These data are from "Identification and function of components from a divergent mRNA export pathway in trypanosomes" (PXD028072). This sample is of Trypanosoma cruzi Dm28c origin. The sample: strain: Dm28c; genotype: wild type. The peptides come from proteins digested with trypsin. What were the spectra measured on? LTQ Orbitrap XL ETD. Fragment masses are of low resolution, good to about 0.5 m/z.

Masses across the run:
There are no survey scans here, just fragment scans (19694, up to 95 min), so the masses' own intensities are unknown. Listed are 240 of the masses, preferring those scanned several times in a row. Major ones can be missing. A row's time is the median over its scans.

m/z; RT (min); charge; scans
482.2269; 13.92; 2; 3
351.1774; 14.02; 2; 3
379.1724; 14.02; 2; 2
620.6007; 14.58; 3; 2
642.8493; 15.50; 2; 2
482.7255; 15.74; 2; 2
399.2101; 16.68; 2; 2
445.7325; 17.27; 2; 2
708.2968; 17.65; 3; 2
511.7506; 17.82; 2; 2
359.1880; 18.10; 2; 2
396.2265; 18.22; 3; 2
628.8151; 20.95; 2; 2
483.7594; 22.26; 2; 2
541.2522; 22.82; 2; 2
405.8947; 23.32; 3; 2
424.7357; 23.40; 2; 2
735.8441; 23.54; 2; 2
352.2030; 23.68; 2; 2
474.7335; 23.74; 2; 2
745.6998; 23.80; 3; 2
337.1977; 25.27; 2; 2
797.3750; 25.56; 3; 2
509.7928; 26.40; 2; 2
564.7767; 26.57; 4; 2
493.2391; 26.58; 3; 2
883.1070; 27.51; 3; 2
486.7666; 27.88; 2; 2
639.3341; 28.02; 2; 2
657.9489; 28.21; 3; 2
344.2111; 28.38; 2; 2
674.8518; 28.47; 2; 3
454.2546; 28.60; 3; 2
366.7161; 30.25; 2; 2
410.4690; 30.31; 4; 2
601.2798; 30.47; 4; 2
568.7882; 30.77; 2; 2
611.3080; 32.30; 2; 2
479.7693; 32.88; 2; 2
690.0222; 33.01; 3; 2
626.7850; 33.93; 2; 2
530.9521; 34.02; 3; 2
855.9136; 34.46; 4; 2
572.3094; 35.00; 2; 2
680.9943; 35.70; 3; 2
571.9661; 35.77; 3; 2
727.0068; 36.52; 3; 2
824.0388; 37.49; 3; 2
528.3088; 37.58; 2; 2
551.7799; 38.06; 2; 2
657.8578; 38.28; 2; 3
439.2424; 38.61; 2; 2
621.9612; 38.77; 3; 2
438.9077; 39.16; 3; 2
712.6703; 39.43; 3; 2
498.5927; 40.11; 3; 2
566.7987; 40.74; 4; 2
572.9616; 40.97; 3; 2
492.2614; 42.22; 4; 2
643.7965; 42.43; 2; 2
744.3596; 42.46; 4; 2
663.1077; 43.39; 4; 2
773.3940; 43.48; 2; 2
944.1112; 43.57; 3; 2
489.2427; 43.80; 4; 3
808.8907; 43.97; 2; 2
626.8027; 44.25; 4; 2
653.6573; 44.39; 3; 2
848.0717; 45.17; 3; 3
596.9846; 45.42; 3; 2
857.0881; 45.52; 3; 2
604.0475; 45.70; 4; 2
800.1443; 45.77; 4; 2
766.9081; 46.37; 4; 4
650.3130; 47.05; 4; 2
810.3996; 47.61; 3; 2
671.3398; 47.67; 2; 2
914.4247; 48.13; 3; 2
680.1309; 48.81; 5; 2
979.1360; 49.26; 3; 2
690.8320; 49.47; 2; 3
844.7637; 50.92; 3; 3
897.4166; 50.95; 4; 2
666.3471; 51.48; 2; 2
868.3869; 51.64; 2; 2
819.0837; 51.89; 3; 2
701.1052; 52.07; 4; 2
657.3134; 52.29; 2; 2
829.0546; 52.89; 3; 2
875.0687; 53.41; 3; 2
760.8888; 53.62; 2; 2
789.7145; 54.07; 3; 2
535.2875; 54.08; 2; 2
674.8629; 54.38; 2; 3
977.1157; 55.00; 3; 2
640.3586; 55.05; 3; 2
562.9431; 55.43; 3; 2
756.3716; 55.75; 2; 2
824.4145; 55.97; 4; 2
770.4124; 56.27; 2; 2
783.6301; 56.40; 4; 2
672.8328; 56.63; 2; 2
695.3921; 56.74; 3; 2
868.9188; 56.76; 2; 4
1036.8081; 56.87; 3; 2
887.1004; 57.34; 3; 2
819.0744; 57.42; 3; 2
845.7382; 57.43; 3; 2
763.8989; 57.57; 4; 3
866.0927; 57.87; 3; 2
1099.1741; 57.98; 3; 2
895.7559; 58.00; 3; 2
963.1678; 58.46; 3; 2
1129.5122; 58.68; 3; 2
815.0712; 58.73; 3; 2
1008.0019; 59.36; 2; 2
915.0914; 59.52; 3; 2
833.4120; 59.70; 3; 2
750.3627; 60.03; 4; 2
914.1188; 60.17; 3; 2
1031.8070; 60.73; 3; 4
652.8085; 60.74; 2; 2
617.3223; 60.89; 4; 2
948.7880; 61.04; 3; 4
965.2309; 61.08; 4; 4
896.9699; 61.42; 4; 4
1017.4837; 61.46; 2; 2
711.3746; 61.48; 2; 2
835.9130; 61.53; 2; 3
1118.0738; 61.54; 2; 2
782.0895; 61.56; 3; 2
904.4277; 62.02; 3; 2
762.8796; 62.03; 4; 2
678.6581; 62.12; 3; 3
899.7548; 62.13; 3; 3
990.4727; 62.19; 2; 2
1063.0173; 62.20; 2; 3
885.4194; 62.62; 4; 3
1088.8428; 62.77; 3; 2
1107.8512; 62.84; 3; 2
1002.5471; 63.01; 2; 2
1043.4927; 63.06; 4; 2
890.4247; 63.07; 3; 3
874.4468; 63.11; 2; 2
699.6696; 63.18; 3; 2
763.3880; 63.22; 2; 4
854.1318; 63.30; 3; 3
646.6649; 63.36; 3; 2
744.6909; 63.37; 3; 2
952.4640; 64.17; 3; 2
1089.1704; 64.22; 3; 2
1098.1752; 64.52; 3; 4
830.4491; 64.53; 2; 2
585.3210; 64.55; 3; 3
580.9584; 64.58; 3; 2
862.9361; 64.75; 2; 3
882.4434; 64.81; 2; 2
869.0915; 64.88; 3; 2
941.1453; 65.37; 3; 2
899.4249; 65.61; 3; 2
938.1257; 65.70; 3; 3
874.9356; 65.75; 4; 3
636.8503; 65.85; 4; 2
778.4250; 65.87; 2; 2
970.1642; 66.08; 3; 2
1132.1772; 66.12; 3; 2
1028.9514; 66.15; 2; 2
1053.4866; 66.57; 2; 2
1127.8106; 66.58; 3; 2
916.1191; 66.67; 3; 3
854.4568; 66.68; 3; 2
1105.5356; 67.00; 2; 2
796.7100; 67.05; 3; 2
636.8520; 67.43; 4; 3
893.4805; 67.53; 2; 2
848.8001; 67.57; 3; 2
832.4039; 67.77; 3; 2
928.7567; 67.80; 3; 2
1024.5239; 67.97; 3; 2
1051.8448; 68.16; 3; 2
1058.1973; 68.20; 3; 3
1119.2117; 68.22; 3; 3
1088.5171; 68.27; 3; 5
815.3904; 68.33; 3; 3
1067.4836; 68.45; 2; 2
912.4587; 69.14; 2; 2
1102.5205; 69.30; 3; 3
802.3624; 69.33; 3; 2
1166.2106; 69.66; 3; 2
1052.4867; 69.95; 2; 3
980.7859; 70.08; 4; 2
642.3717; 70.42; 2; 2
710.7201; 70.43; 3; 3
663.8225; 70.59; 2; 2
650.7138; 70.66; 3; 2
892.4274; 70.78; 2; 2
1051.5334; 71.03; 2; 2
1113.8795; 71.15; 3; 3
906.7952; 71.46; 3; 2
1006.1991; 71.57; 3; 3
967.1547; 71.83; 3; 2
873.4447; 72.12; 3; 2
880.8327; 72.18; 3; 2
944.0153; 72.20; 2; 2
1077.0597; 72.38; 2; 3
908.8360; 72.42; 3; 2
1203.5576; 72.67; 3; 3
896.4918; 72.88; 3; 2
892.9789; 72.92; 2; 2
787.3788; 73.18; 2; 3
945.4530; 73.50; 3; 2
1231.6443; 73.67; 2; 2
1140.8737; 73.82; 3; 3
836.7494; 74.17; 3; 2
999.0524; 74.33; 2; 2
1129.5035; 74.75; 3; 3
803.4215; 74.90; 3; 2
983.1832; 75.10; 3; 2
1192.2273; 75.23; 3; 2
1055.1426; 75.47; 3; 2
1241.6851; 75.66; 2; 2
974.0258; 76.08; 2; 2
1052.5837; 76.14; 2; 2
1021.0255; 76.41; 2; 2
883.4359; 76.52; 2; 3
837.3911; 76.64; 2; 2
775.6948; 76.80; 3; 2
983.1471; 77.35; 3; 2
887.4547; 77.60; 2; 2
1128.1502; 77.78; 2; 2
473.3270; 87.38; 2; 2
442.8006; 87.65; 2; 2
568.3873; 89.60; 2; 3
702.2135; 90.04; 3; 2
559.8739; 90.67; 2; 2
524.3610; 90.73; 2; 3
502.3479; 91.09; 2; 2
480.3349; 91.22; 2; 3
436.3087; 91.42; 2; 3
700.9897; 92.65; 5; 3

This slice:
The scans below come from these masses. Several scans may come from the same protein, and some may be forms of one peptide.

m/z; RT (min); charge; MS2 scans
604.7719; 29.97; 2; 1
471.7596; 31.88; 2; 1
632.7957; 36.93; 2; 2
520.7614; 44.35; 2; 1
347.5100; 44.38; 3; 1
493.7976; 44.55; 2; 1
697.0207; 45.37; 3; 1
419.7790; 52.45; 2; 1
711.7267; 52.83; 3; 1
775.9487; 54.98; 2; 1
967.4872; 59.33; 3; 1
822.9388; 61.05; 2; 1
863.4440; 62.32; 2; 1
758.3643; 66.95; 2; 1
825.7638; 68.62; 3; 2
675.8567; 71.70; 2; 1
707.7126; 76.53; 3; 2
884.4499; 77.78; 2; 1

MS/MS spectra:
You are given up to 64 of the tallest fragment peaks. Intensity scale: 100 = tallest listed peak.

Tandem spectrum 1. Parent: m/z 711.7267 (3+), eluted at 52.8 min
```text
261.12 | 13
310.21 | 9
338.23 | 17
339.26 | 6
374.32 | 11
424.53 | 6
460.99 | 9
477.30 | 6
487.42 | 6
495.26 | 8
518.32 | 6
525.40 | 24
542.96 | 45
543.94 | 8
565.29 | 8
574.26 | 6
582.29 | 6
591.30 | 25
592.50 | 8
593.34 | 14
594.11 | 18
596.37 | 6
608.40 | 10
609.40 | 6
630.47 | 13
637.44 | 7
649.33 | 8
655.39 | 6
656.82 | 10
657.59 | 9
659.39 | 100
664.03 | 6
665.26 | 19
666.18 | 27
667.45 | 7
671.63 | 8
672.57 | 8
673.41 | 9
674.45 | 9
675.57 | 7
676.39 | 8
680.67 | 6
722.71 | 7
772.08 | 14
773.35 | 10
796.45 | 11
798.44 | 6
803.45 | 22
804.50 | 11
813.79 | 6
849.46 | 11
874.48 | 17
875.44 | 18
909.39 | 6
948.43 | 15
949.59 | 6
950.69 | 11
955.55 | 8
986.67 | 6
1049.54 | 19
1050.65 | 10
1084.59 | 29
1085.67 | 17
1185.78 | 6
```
Top candidate: THLGVVQGGVTPLALVNNESK
Certainty: high
Runners-up: none in contention
Source protein: proline--tRNA ligase (TCDM_05295, V5AZ66)
Labelled peaks: y4 (477.30); y5 +N (591.30); y7 +LV (803.45); y8 +A (874.48); y10 +PL (1084.59); y10++ (542.96); y11 +T (1185.78); y11++ (593.34); y13++ +GV (671.63); b9 (849.46); b11 +VT (1049.54); b11++ (525.40); b13++ +PL (630.47); b14++ +A (666.18); b15++ +L (722.71); b16++ +V (772.08); b19++ +NNE (950.69); y6-NH3 (673.41); b10 or y19++ (948.43); y7 iso1 (804.50); b11 iso1 (1050.65); y10 iso1 (1085.67)

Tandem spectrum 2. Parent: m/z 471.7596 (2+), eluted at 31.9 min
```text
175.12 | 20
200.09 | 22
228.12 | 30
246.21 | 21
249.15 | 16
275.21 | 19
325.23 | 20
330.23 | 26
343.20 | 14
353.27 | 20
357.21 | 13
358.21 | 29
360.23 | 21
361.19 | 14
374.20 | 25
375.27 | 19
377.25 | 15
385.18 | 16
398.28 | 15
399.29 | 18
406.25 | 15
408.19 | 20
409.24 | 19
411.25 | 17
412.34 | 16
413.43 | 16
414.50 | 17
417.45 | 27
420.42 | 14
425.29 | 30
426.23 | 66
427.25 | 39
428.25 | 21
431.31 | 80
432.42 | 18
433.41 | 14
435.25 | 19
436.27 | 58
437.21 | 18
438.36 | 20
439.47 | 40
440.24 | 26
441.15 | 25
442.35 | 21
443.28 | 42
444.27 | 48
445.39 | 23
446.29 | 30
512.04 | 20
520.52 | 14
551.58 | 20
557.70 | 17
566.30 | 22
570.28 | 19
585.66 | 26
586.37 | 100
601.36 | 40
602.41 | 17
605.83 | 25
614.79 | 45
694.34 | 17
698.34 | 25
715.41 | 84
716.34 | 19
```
Top candidate: NLNGLAQGR
Certainty: high
Runners-up: none in contention
Source protein: Uncharacterized protein (C4B63_38g80, A0A2V2V772)
Labelled peaks: y1 +R (175.12); y3 +QG (360.23); y4 +A (431.31); y6 +GL (601.36); y7 +N (715.41); b2 +NL (228.12); b4 +NG (399.29); b3-NH3 (325.23); b6-NH3 (566.30); b7-NH3 (694.34); a2 (200.09); y4 iso1 (432.42); y6 iso1 (602.41); y7 iso1 (716.34)

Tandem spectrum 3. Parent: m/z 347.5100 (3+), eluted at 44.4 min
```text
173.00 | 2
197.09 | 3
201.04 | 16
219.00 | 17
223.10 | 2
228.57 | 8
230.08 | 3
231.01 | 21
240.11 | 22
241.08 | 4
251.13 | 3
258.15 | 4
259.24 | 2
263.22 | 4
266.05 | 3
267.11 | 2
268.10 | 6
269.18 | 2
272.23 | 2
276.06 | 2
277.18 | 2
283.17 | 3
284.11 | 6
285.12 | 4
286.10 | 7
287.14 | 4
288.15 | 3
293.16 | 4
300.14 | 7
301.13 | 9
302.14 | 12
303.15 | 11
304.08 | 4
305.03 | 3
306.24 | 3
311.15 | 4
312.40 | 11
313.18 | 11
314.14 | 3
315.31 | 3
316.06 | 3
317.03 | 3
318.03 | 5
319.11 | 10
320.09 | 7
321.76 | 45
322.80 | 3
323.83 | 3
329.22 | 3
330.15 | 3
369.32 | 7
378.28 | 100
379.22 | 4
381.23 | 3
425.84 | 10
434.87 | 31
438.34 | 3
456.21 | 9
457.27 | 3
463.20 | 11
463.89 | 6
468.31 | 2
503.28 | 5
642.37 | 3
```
Top candidate: DGLLWGDHK
Certainty: high
Runners-up: none in contention
Source protein: 25 kDa elongation factor 1-beta (P34827)
Labelled peaks: y4 (456.21); y4++ (228.57); y6++ +LW (378.28); y7++ +L (434.87); y8++ +G (463.20); b2 +DG (173.00); b3 +L (286.10); y7-H2O++ (425.84); y5++ or b6++ (321.76); y4 iso1 (457.27)

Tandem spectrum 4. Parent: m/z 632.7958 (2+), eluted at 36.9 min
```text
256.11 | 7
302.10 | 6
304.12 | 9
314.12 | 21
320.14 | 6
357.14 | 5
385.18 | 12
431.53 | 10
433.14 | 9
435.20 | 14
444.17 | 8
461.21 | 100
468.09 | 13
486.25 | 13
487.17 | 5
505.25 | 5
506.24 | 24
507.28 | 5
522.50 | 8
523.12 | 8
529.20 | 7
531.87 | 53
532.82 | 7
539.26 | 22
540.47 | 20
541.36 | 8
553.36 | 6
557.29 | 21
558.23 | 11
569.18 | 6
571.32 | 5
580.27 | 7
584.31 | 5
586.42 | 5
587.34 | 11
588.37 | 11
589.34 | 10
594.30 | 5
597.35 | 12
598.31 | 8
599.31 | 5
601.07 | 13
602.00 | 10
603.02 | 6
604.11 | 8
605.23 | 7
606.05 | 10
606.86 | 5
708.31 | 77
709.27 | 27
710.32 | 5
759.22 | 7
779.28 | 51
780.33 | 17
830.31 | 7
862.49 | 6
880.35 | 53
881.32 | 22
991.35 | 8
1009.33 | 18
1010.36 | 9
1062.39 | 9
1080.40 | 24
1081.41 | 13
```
Top candidate: ALAETASDAMER
Certainty: high
Runners-up: none in contention
Source protein: Aminopeptidase (TCDM_08696, V5D7P4)
Labelled peaks: y2 +ER (304.12); y3 +M (435.20); y4 +A (506.24); y6 +SD (708.31); y7 +A (779.28); y8 +T (880.35); y9 +E (1009.33); y9++ (505.25); y10 +A (1080.40); y11++ +L (597.35); b3 +ALA (256.11); b4 +E (385.18); b5 +T (486.25); b6 +A (557.29); b8 +SD (759.22); b9 +A (830.31); y8-H2O (862.49); y9-H2O (991.35); y10-H2O++ (531.87); b6-H2O (539.26); a4 (357.14); b5 iso1 (487.17); y4 iso1 (507.28); y6 iso1 (709.27); y7 iso1 (780.33); y8 iso1 (881.32); y9 iso1 (1010.36); y10 iso1 (1081.41)

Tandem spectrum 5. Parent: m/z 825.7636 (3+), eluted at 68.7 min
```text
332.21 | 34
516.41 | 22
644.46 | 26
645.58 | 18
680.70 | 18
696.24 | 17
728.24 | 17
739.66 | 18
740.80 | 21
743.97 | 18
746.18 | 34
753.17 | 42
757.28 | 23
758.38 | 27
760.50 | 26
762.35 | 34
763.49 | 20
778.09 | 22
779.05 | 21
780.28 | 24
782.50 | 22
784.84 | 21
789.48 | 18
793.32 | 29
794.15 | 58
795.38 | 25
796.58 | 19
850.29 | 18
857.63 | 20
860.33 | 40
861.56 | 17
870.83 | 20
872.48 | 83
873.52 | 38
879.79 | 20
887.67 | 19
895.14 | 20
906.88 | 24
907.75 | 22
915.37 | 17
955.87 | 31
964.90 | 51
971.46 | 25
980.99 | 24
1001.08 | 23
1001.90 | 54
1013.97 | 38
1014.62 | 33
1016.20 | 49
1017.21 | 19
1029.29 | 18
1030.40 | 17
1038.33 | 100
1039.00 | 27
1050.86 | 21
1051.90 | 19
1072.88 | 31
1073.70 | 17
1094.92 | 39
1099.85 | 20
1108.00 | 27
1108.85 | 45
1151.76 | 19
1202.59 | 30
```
Top candidate: SSILFDVKPWDDTVDLQALANK
Certainty: high
Runners-up: none in contention
Source protein: 25 kDa elongation factor 1-beta (P34827)
Labelled peaks: y3 +ANK (332.21); y5 +AL (516.41); y6 +Q (644.46); y7 +L (757.28); y8 +D (872.48); y15++ (857.63); y16++ +V (906.88); y17++ +D (964.90); y18++ +F (1038.33); y19++ +L (1094.92); b7 (762.35); b13++ (753.17); b15++ +VD (860.33); b17++ +LQ (980.99); b18++ +A (1016.20); b20++ +LA (1108.00); b13-H2O++ (743.97); y14++ or b14-H2O++ (793.32); y9 or b17-H2O++ (971.46); b19++ or y10 (1072.88); b7 iso1 (763.49); y8 iso1 (873.52)

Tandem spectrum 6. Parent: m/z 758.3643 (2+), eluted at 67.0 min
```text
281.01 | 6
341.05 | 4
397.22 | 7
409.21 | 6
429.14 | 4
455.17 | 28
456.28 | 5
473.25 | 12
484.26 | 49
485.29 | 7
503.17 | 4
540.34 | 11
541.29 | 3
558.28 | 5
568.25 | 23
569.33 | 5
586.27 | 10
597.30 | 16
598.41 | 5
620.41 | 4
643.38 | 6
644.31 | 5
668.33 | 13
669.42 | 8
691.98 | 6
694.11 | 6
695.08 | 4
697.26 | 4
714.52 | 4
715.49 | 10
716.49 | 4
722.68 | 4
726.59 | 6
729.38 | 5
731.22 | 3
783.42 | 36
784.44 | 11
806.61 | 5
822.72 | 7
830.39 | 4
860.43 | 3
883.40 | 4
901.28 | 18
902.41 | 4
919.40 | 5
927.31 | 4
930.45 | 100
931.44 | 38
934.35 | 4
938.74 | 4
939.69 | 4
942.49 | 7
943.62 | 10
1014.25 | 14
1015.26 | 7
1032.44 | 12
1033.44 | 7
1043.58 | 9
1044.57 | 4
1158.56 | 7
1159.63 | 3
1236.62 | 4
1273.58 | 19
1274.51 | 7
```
Top candidate: EIDDIFDAISYSK
Certainty: high
Runners-up: none in contention
Source protein: Aminopeptidase (TCDM_08696, V5D7P4)
Labelled peaks: y3 +YSK (397.22); y4 +S (484.26); y5 +I (597.30); y6 +A (668.33); y7 +D (783.42); y8 +F (930.45); y9 +I (1043.58); y10 +D (1158.56); y11 +D (1273.58); b4 (473.25); b5 +I (586.27); b8 +FDA (919.40); b9 +I (1032.44); b4-H2O (455.17); b5-H2O (568.25); b7-H2O (830.39); b8-H2O (901.28); a5 (558.28); b4-H2O iso1 (456.28); y4 iso1 (485.29); b5-H2O iso1 (569.33); y5 iso1 (598.41); y6 iso1 (669.42); y7 iso1 (784.44); b8-H2O iso1 (902.41); y8 iso1 (931.44); b9 iso1 (1033.44); y9 iso1 (1044.57); y10 iso1 (1159.63); y11 iso1 (1274.51)

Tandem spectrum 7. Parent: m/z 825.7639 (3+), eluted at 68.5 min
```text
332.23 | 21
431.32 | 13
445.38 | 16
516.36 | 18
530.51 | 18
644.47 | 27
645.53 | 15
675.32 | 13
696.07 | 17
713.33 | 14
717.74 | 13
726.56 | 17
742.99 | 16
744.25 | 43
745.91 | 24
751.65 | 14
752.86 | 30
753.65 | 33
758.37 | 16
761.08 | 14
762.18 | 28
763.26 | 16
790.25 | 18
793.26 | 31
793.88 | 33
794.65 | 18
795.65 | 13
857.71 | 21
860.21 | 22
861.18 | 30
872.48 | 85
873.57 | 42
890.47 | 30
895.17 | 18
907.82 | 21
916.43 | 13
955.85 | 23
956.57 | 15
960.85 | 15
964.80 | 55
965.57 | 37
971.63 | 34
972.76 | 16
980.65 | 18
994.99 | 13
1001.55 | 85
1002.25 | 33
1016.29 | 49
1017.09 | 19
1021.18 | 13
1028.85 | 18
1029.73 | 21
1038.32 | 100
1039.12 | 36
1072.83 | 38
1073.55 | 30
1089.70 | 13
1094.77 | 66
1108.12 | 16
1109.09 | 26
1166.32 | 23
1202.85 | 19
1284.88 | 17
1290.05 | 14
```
The same precursor as scan 5 and at about the same time. Recurring here: that scan's y3, y5, y6, y8, y15++, y17++, y18++ and y19++.
Top candidate: SSILFDVKPWDDTVDLQALANK
Certainty: high
Runners-up: none in contention
Source protein: 25 kDa elongation factor 1-beta (P34827)
Labelled peaks: y3 +ANK (332.23); y4 +L (445.38); y5 +A (516.36); y6 +Q (644.47); y8 +DL (872.48); y9 +V (971.63); y14++ (793.26); y15++ +K (857.71); y17++ +DV (964.80); y18++ +F (1038.32); y19++ +L (1094.77); b8 (890.47); b13++ (752.86); b15++ +VD (860.21); b16++ +L (916.43); b17++ +Q (980.65); b18++ +A (1016.29); b20++ +LA (1108.12); b19++ or y10 (1072.83); y8 iso1 (873.57); y9 iso1 (972.76)

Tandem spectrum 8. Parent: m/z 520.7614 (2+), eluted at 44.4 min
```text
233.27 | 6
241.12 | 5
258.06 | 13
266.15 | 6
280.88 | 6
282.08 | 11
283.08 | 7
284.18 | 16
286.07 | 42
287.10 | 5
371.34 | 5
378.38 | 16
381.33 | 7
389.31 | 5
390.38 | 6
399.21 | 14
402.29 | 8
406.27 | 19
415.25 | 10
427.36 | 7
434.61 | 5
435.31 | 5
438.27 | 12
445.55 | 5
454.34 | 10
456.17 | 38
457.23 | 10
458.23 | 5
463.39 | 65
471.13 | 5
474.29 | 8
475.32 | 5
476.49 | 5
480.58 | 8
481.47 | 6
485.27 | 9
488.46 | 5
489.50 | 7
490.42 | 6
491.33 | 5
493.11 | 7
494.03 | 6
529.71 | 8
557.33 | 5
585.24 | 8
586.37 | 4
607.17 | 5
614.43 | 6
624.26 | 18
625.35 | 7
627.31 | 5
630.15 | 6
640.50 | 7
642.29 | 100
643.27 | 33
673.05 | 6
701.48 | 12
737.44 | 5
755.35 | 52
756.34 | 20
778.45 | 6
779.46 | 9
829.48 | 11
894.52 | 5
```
The same neutral mass as scan 3, in a different charge state and at about the same time. The peaks in common include that scan's b3, y4, y6++ and y8++.
Top candidate: DGLLWGDHK
Certainty: high
Runners-up: none in contention
Source protein: 25 kDa elongation factor 1-beta (P34827)
Labelled peaks: y2 +HK (284.18); y4 +GD (456.17); y5 +W (642.29); y6 +L (755.35); y6++ (378.38); y8++ +GL (463.39); b3 +DGL (286.07); b5 +LW (585.24); b8 +GDH (894.52); y2-H2O (266.15); y4-H2O (438.27); y6-H2O (737.44); y8-H2O++ (454.34); a3 (258.06); a5 (557.33); y3 or b4 (399.21); b6-H2O or y5-H2O (624.26); y4 iso1 (457.23); y5 iso1 (643.27); y6 iso1 (756.34)

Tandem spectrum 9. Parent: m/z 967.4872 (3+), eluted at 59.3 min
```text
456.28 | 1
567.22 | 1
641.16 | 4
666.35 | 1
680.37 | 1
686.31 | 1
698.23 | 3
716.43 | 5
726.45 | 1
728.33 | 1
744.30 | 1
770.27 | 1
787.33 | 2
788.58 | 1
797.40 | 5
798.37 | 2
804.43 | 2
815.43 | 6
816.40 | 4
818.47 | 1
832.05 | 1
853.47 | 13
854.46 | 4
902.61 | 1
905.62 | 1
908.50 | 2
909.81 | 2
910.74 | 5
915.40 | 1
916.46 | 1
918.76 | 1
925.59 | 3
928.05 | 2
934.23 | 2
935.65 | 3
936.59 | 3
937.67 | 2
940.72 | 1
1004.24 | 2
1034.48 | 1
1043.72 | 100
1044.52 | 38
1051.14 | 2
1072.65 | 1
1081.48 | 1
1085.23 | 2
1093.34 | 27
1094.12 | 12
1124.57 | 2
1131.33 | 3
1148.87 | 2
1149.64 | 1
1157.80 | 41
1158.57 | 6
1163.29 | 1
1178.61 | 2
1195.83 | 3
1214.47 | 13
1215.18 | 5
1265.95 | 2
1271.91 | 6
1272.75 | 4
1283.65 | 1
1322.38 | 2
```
Top candidate: AGETDLEVPVAIRPTSETVMYPYYAK
Certainty: high
Runners-up: none in contention
Source protein: proline--tRNA ligase (TCDM_05295, V5AZ66)
Labelled peaks: y6 (804.43); y7 +M (935.65); y14++ (853.47); y18++ (1043.72); y19++ +V (1093.34); y20++ +E (1157.80); y21++ +L (1214.47); y22++ +D (1271.91); y23++ +T (1322.38); b7 (716.43); b8 +V (815.43); b12 (1195.83); y16-H2O++ (936.59); b8-H2O (797.40); b8-H2O iso1 (798.37); b8 iso1 (816.40)

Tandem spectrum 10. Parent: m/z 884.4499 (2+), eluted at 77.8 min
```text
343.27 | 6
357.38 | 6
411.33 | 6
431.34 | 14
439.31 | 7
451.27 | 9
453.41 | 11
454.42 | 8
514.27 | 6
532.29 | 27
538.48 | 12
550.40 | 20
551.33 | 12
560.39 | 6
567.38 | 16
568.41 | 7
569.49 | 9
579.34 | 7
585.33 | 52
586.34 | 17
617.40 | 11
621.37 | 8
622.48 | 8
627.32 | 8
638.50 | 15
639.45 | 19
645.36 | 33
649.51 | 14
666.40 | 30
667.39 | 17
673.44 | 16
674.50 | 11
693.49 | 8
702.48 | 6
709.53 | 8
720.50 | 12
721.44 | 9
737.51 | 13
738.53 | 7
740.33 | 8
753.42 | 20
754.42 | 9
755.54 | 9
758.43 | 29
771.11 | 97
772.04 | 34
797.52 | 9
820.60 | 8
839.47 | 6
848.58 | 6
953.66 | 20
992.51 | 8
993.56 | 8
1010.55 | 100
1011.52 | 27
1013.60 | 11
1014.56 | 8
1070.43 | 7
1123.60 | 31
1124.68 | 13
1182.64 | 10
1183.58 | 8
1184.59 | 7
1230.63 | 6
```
Top candidate: (ac)-LFNDLLGAENTSLYR
Certainty: low
Runners-up: none in contention
Source protein: a variant or close relative of 25 kDa elongation factor 1-beta (P34827), if the peptide is right
Labelled peaks: y3 +LYR (451.27); y4 +S (538.48); y5 +T (639.45); y6 +N (753.42); y8 +AE (953.66); y9 +G (1010.55); y10 +L (1123.60); b4 (532.29); b5 +L (645.36); b6 +L (758.43); b11 (1230.63); y5-H2O (621.37); y5-NH3 (622.48); y9-H2O (992.51); y9-NH3 (993.56); b4-H2O (514.27); b5-H2O (627.32); b6-H2O (740.33); b7-H2O (797.52); a5 (617.40); y6 iso1 (754.42); y9 iso1 (1011.52); y10 iso1 (1124.68)

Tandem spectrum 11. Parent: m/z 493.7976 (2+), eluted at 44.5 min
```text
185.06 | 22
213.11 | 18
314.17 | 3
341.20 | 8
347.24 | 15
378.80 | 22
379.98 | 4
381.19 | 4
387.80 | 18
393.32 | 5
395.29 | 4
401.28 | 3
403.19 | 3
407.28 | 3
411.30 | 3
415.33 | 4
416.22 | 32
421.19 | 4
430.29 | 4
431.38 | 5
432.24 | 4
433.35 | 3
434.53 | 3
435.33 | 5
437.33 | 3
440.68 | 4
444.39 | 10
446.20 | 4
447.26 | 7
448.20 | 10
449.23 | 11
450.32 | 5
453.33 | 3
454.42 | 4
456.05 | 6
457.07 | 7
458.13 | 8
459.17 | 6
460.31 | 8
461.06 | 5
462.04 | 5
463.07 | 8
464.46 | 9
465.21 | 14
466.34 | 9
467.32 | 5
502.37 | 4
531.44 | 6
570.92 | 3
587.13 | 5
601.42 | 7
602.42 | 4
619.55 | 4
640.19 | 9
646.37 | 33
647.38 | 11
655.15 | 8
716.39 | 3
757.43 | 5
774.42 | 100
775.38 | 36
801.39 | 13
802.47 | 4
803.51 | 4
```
Top candidate: VIQDALSLK
Certainty: high
Runners-up: none in contention
Source protein: proline--tRNA ligase (TCDM_05295, V5AZ66)
Labelled peaks: y3 +SLK (347.24); y4 +L (460.31); y5 +A (531.44); y6 +D (646.37); y7 +Q (774.42); y7++ (387.80); y8++ +I (444.39); b2 +VI (213.11); b3 +Q (341.20); y7-NH3 (757.43); y7-H2O++ (378.80); a2 (185.06); y6 iso1 (647.38); y7 iso1 (775.38)

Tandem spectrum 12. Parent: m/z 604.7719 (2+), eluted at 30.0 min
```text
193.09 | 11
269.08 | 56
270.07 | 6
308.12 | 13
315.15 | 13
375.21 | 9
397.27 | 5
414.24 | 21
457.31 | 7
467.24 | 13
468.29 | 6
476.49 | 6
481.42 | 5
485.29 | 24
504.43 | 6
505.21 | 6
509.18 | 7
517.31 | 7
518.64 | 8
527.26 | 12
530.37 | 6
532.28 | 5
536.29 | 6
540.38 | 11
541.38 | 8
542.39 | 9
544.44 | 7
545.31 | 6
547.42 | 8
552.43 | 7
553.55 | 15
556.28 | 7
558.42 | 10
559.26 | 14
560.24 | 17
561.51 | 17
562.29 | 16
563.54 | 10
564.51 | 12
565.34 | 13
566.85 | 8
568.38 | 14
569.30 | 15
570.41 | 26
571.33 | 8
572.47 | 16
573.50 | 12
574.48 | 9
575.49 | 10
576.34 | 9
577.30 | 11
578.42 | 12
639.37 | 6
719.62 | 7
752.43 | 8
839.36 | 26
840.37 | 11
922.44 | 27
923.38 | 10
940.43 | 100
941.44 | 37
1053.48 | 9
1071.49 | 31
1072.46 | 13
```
Top candidate: HMTSFTEAER
Certainty: high
Runners-up: none in contention
Source protein: 25 kDa elongation factor 1-beta (P34827)
Labelled peaks: y3 +AER (375.21); y4 +E (504.43); y6 +FT (752.43); y7 +S (839.36); y8 +T (940.43); y9 +M (1071.49); y9++ (536.29); b2 +HM (269.08); b4 +TS (457.31); y8-H2O (922.44); y9-H2O (1053.48); y7 iso1 (840.37); y8-H2O iso1 (923.38); y8 iso1 (941.44); y9 iso1 (1072.46)

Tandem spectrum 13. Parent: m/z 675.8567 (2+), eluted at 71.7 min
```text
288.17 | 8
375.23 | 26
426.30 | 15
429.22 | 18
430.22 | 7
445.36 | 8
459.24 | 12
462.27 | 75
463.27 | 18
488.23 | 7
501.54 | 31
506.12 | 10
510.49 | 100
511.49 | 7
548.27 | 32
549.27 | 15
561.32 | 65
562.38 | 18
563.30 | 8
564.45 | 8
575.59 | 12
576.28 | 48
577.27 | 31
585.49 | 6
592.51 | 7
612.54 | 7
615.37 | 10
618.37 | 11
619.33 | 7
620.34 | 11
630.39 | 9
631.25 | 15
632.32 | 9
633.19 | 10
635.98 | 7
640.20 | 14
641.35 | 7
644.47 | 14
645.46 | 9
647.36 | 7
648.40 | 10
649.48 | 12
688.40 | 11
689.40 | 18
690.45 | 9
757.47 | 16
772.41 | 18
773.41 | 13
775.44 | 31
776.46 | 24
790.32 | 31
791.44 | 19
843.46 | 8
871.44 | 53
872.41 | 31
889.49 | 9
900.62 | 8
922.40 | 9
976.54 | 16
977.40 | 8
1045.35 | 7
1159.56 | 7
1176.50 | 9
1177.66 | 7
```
Top candidate: (pyro)-QGYPFLTVSSLR
Certainty: high
Runners-up: none in contention
Source protein: Aminopeptidase (TCDM_08696, V5D7P4)
Labelled peaks: y2 +LR (288.17); y3 +S (375.23); y4 +S (462.27); y5 +V (561.32); y7 +LT (775.44); y8 +F (922.40); y9++ +P (510.49); y11++ +GY (620.34); b4 (429.22); b5 +F (576.28); b6 +L (689.40); b7 +T (790.32); b8 +V (889.49); b9 +S (976.54); b11 +SL (1176.50); y7-H2O (757.47); b7-H2O (772.41); b8-H2O (871.44); b10-H2O (1045.35); b11-NH3 (1159.56); a5 (548.27); b4 iso1 (430.22); y4 iso1 (463.27); y5 iso1 (562.38); b6 iso1 (690.45); b7 iso1 (791.44); b8-H2O iso1 (872.41); b9 iso1 (977.40); b11 iso1 (1177.66)

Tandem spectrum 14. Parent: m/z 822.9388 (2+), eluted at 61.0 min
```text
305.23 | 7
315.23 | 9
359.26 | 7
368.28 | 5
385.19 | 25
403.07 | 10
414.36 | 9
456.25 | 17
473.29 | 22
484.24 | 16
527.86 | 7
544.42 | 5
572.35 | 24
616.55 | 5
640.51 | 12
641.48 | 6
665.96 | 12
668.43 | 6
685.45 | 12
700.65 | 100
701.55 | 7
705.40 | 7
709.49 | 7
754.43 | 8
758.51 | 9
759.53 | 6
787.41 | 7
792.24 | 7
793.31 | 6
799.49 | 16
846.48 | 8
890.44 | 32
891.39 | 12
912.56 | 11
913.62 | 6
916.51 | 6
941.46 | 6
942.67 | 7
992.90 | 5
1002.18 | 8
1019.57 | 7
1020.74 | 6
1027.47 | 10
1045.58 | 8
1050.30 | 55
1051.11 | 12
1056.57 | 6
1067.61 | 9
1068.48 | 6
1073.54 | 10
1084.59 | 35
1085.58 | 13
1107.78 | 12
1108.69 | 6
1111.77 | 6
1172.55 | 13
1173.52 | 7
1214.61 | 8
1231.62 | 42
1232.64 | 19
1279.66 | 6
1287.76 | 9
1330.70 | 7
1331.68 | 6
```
Top candidate: SNIVFGDLNLVNSPR
Certainty: high
Runners-up: none in contention
Source protein: Uncharacterized protein (C4B63_38g80, A0A2V2V772)
Labelled peaks: y3 +SPR (359.26); y4 +N (473.29); y5 +V (572.35); y6 +L (685.45); y7 +N (799.49); y8 +L (912.56); y9 +D (1027.47); y10 +G (1084.59); y11 +F (1231.62); y11++ (616.55); y12 +V (1330.70); y12++ (665.96); b3 +SNI (315.23); b4 +V (414.36); b8 (846.48); b10 +NL (1073.54); b11 +V (1172.55); y4-NH3 (456.25); y6-NH3 (668.43); y10-NH3 (1067.61); y11-NH3 (1214.61); b5-NH3 (544.42); b10-NH3 (1056.57); a7 (705.40); a10 (1045.58); y8 iso1 (913.62); y10-NH3 iso1 (1068.48); y10 iso1 (1085.58); b11 iso1 (1173.52); y11 iso1 (1232.64); y12 iso1 (1331.68)

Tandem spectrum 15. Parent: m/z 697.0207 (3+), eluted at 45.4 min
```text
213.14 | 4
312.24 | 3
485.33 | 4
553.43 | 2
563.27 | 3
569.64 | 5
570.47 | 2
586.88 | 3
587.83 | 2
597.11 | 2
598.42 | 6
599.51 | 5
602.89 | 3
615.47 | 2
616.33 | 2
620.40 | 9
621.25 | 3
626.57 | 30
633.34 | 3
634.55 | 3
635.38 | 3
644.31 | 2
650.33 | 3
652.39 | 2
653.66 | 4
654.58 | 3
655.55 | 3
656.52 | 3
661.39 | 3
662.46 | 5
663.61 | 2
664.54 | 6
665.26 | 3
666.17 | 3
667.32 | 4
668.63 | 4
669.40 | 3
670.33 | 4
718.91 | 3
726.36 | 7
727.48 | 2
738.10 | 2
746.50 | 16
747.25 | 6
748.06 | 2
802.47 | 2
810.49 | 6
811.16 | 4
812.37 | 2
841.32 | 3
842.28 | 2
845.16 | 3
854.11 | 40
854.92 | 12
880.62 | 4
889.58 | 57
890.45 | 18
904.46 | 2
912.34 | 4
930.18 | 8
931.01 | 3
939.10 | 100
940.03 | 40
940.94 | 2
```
Top candidate: VIVASQGEEAINAHNAYFR
Certainty: high
Runners-up: none in contention
Source protein: Aminopeptidase (TCDM_08696, V5D7P4)
Labelled peaks: y3 +YFR (485.33); y5 +NA (670.33); y13++ (746.50); y15++ +SQ (854.11); y16++ +A (889.58); y17++ +V (939.10); y17+++ (626.57); b2 +VI (213.14); b3 +V (312.24); b6 +ASQ (598.42); b7 +G (655.55); y17-H2O++ (930.18); y17-H2O+++ (620.40)

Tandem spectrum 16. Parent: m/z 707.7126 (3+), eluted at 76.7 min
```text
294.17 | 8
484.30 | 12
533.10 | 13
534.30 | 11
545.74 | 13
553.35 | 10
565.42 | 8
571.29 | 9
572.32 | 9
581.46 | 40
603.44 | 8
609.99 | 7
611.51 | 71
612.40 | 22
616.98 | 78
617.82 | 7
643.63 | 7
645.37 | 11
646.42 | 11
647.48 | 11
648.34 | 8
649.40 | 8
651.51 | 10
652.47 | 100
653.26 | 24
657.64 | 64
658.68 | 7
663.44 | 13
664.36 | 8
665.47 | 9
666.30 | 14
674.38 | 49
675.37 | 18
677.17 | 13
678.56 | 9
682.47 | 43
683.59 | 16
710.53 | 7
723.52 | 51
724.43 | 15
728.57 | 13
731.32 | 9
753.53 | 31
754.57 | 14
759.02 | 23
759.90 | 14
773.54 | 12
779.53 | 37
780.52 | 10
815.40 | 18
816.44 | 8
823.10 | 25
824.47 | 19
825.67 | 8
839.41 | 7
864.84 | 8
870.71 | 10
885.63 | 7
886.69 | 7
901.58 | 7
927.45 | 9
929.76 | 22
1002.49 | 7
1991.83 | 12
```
Top candidate: LYERLRAELVAATGANMSR
Certainty: very low
Runners-up: none in contention
Source protein: Fe2OG dioxygenase domain-containing protein (TCDM_14131, V5BXY4), if the peptide is right
Labelled peaks: y11++ (545.74); y14++ +RAE (723.52); b11++ (657.64); b16++ (864.84); b7-NH3 (885.63); a5 (647.48)

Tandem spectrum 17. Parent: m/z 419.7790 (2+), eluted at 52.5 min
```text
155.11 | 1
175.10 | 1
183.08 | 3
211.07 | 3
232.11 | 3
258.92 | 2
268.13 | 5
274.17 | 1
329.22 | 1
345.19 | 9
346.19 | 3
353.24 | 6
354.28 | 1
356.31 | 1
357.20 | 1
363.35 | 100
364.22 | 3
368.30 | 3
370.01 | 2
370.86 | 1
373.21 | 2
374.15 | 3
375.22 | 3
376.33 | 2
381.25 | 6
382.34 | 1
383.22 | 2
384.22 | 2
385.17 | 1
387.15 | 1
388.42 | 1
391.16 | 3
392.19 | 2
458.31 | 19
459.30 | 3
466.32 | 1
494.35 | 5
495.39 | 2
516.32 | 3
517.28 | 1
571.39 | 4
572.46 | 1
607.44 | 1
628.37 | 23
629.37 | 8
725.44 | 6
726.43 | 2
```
Top candidate: LPGLILGR
Certainty: high
Runners-up: none in contention
Source protein: Aminopeptidase (TCDM_08696, V5D7P4)
Labelled peaks: y2 +GR (232.11); y3 +L (345.19); y4 +I (458.31); y5 +L (571.39); y6 +G (628.37); y7 +P (725.44); y7++ (363.35); b2 +LP (211.07); b3 +G (268.13); b4 +L (381.25); b5 +I (494.35); a2 (183.08); a4 (353.24); b4 iso1 (382.34); y4 iso1 (459.30); b5 iso1 (495.39); y5 iso1 (572.46); y6 iso1 (629.37); y7 iso1 (726.43)

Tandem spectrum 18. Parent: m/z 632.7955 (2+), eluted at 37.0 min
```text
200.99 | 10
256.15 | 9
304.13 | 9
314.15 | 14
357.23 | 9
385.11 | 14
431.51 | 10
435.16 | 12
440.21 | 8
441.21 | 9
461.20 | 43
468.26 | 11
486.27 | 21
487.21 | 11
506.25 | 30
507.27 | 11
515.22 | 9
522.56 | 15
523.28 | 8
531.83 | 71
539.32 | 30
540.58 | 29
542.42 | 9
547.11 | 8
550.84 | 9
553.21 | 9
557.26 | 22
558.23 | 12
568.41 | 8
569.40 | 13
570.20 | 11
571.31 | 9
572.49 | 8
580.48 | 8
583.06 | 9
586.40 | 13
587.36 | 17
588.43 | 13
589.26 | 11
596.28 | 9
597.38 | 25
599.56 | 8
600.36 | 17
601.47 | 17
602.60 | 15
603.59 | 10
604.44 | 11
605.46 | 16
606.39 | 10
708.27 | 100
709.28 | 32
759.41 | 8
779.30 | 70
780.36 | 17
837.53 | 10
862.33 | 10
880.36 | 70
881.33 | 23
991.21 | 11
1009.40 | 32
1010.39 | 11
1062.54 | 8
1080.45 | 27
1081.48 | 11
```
The same precursor as scan 4 and at about the same time. Recurring here: that scan's y3, y4, y6, y7, y8, y9, y10 and y11++.
Top candidate: ALAETASDAMER
Certainty: high
Runners-up: none in contention
Source protein: Aminopeptidase (TCDM_08696, V5D7P4)
Labelled peaks: y2 +ER (304.13); y3 +M (435.16); y4 +A (506.25); y6 +SD (708.27); y7 +A (779.30); y8 +T (880.36); y9 +E (1009.40); y10 +A (1080.45); y11++ +L (597.38); b3 +ALA (256.15); b4 +E (385.11); b5 +T (486.27); b6 +A (557.26); b8 +SD (759.41); y8-H2O (862.33); y10-H2O++ (531.83); b5-H2O (468.26); b6-H2O (539.32); a4 (357.23); y4 iso1 (507.27); y6 iso1 (709.28); y7 iso1 (780.36); y8 iso1 (881.33); y9 iso1 (1010.39); y10 iso1 (1081.48)

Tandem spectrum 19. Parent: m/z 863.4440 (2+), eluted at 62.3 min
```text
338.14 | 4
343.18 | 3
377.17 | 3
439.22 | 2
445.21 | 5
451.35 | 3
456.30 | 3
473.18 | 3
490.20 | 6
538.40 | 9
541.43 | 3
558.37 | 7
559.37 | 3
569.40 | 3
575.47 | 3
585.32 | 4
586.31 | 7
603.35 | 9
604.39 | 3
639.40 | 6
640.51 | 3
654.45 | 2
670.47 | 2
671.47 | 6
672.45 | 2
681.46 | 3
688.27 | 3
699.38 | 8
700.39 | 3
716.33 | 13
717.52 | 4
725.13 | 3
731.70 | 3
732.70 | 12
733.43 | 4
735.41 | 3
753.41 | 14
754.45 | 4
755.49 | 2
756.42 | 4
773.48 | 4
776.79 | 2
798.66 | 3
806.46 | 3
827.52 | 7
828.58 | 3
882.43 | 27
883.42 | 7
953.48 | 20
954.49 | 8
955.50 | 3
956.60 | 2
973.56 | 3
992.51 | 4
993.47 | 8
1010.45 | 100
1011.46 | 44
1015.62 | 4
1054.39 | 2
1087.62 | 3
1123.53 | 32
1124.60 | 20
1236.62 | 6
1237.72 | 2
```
Top candidate: LFNDLLGAENTSLYR
Certainty: high
Runners-up: none in contention
Source protein: a variant or close relative of 25 kDa elongation factor 1-beta (P34827)
Labelled peaks: y2 +YR (338.14); y3 +L (451.35); y4 +S (538.40); y5 +T (639.40); y6 +N (753.41); y7 +E (882.43); y8 +A (953.48); y9 +G (1010.45); y10 +L (1123.53); y11 +L (1236.62); b4 (490.20); b5 +L (603.35); b6 +L (716.33); b7 +G (773.48); b9 +AE (973.56); b10 +N (1087.62); y6-H2O (735.41); y9-H2O (992.51); y9-NH3 (993.47); b4-NH3 (473.18); b5-H2O (585.32); b5-NH3 (586.31); b6-NH3 (699.38); b7-NH3 (756.42); b8-NH3 (827.52); b5 iso1 (604.39); y5 iso1 (640.51); b6-NH3 iso1 (700.39); b6 iso1 (717.52); y6 iso1 (754.45); b8-NH3 iso1 (828.58); y7 iso1 (883.42); y8 iso1 (954.49); y9 iso1 (1011.46); y10 iso1 (1124.60); y11 iso1 (1237.72)

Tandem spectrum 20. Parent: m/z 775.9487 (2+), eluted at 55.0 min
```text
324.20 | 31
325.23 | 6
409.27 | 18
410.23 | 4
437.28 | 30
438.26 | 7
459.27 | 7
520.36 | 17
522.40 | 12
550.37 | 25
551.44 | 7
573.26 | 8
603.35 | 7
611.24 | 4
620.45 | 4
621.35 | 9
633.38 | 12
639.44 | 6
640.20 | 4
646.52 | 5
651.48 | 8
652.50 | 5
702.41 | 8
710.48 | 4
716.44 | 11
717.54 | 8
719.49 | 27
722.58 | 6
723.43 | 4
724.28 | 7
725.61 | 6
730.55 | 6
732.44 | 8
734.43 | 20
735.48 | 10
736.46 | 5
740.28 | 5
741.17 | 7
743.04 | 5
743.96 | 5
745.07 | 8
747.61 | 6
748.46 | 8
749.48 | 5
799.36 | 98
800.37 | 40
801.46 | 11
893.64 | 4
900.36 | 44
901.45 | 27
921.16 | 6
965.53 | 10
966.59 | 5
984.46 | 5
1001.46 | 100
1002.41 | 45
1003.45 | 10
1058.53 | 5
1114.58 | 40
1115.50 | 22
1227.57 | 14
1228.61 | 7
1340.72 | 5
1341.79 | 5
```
Top candidate: IPLLITTPENGVQR
Certainty: high
Runners-up: none in contention
Source protein: Aminopeptidase (TCDM_08696, V5D7P4)
Labelled peaks: y4 (459.27); y5 +N (573.26); y6 +E (702.41); y7 +P (799.36); y8 +T (900.36); y9 +T (1001.46); y10 +I (1114.58); y11 +L (1227.57); y12 +L (1340.72); y13++ +P (719.49); b3 +IPL (324.20); b4 +L (437.28); b5 +I (550.37); b6 +T (651.48); y9-NH3 (984.46); b6-H2O (633.38); b7-H2O (734.43); a4 (409.27); a5 (522.40); b4 iso1 (438.26); b5 iso1 (551.44); b7-H2O iso1 (735.48); y7 iso1 (800.37); y8 iso1 (901.45); y9 iso1 (1002.41); y10 iso1 (1115.50); y11 iso1 (1228.61); y12 iso1 (1341.79)

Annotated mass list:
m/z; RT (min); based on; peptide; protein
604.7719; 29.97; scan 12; HMTSFTEAER; 25 kDa elongation factor 1-beta (P34827)
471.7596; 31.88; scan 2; NLNGLAQGR; Uncharacterized protein (A0A2V2V772)
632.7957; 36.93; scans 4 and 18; ALAETASDAMER; Aminopeptidase (V5D7P4)
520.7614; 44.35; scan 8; DGLLWGDHK; 25 kDa elongation factor 1-beta (P34827)
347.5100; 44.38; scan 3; DGLLWGDHK; 25 kDa elongation factor 1-beta (P34827)
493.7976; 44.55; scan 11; VIQDALSLK; proline--tRNA ligase (V5AZ66)
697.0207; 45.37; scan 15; VIVASQGEEAINAHNAYFR; Aminopeptidase (V5D7P4)
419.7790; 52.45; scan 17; LPGLILGR; Aminopeptidase (V5D7P4)
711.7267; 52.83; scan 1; THLGVVQGGVTPLALVNNESK; proline--tRNA ligase (V5AZ66)
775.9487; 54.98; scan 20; IPLLITTPENGVQR; Aminopeptidase (V5D7P4)
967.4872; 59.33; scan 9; AGETDLEVPVAIRPTSETVMYPYYAK; proline--tRNA ligase (V5AZ66)
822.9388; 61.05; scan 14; SNIVFGDLNLVNSPR; Uncharacterized protein (A0A2V2V772)
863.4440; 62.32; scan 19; LFNDLLGAENTSLYR; a variant or close relative of 25 kDa elongation factor 1-beta (P34827)
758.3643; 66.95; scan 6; EIDDIFDAISYSK; Aminopeptidase (V5D7P4)
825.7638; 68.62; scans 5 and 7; SSILFDVKPWDDTVDLQALANK; 25 kDa elongation factor 1-beta (P34827)
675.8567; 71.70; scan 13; (pyro)-QGYPFLTVSSLR; Aminopeptidase (V5D7P4)
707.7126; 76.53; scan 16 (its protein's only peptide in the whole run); LYERLRAELVAATGANMSR (only a guess); Fe2OG dioxygenase domain-containing protein (V5BXY4), if the peptide is right (rests on one peptide)
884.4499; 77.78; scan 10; (ac)-LFNDLLGAENTSLYR (uncertain); a variant or close relative of 25 kDa elongation factor 1-beta (P34827), if the peptide is right

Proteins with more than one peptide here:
- Scans 1, 9 and 11: 3 peptides of proline--tRNA ligase (TCDM_05295, V5AZ66). These scans cover residues 161-169, 181-201 and 394-419 of its 810 residues.
- Scans 2 and 14: 2 peptides of Uncharacterized protein (C4B63_38g80, A0A2V2V772). These scans cover residues 75-83 and 491-505 of its 512 residues.
- Scans 3, 5, 7, 8, 12 and 19: 4 peptides of 25 kDa elongation factor 1-beta (P34827) or of its close relatives. Scan 10 may belong here too.
- Scans 4, 6, 13, 15, 17, 18 and 20: 6 peptides of Aminopeptidase (TCDM_08696, V5D7P4). These scans cover residues 390-402, 463-474, 503-516, 620-638, 721-732 and 797-804 of its 870 residues.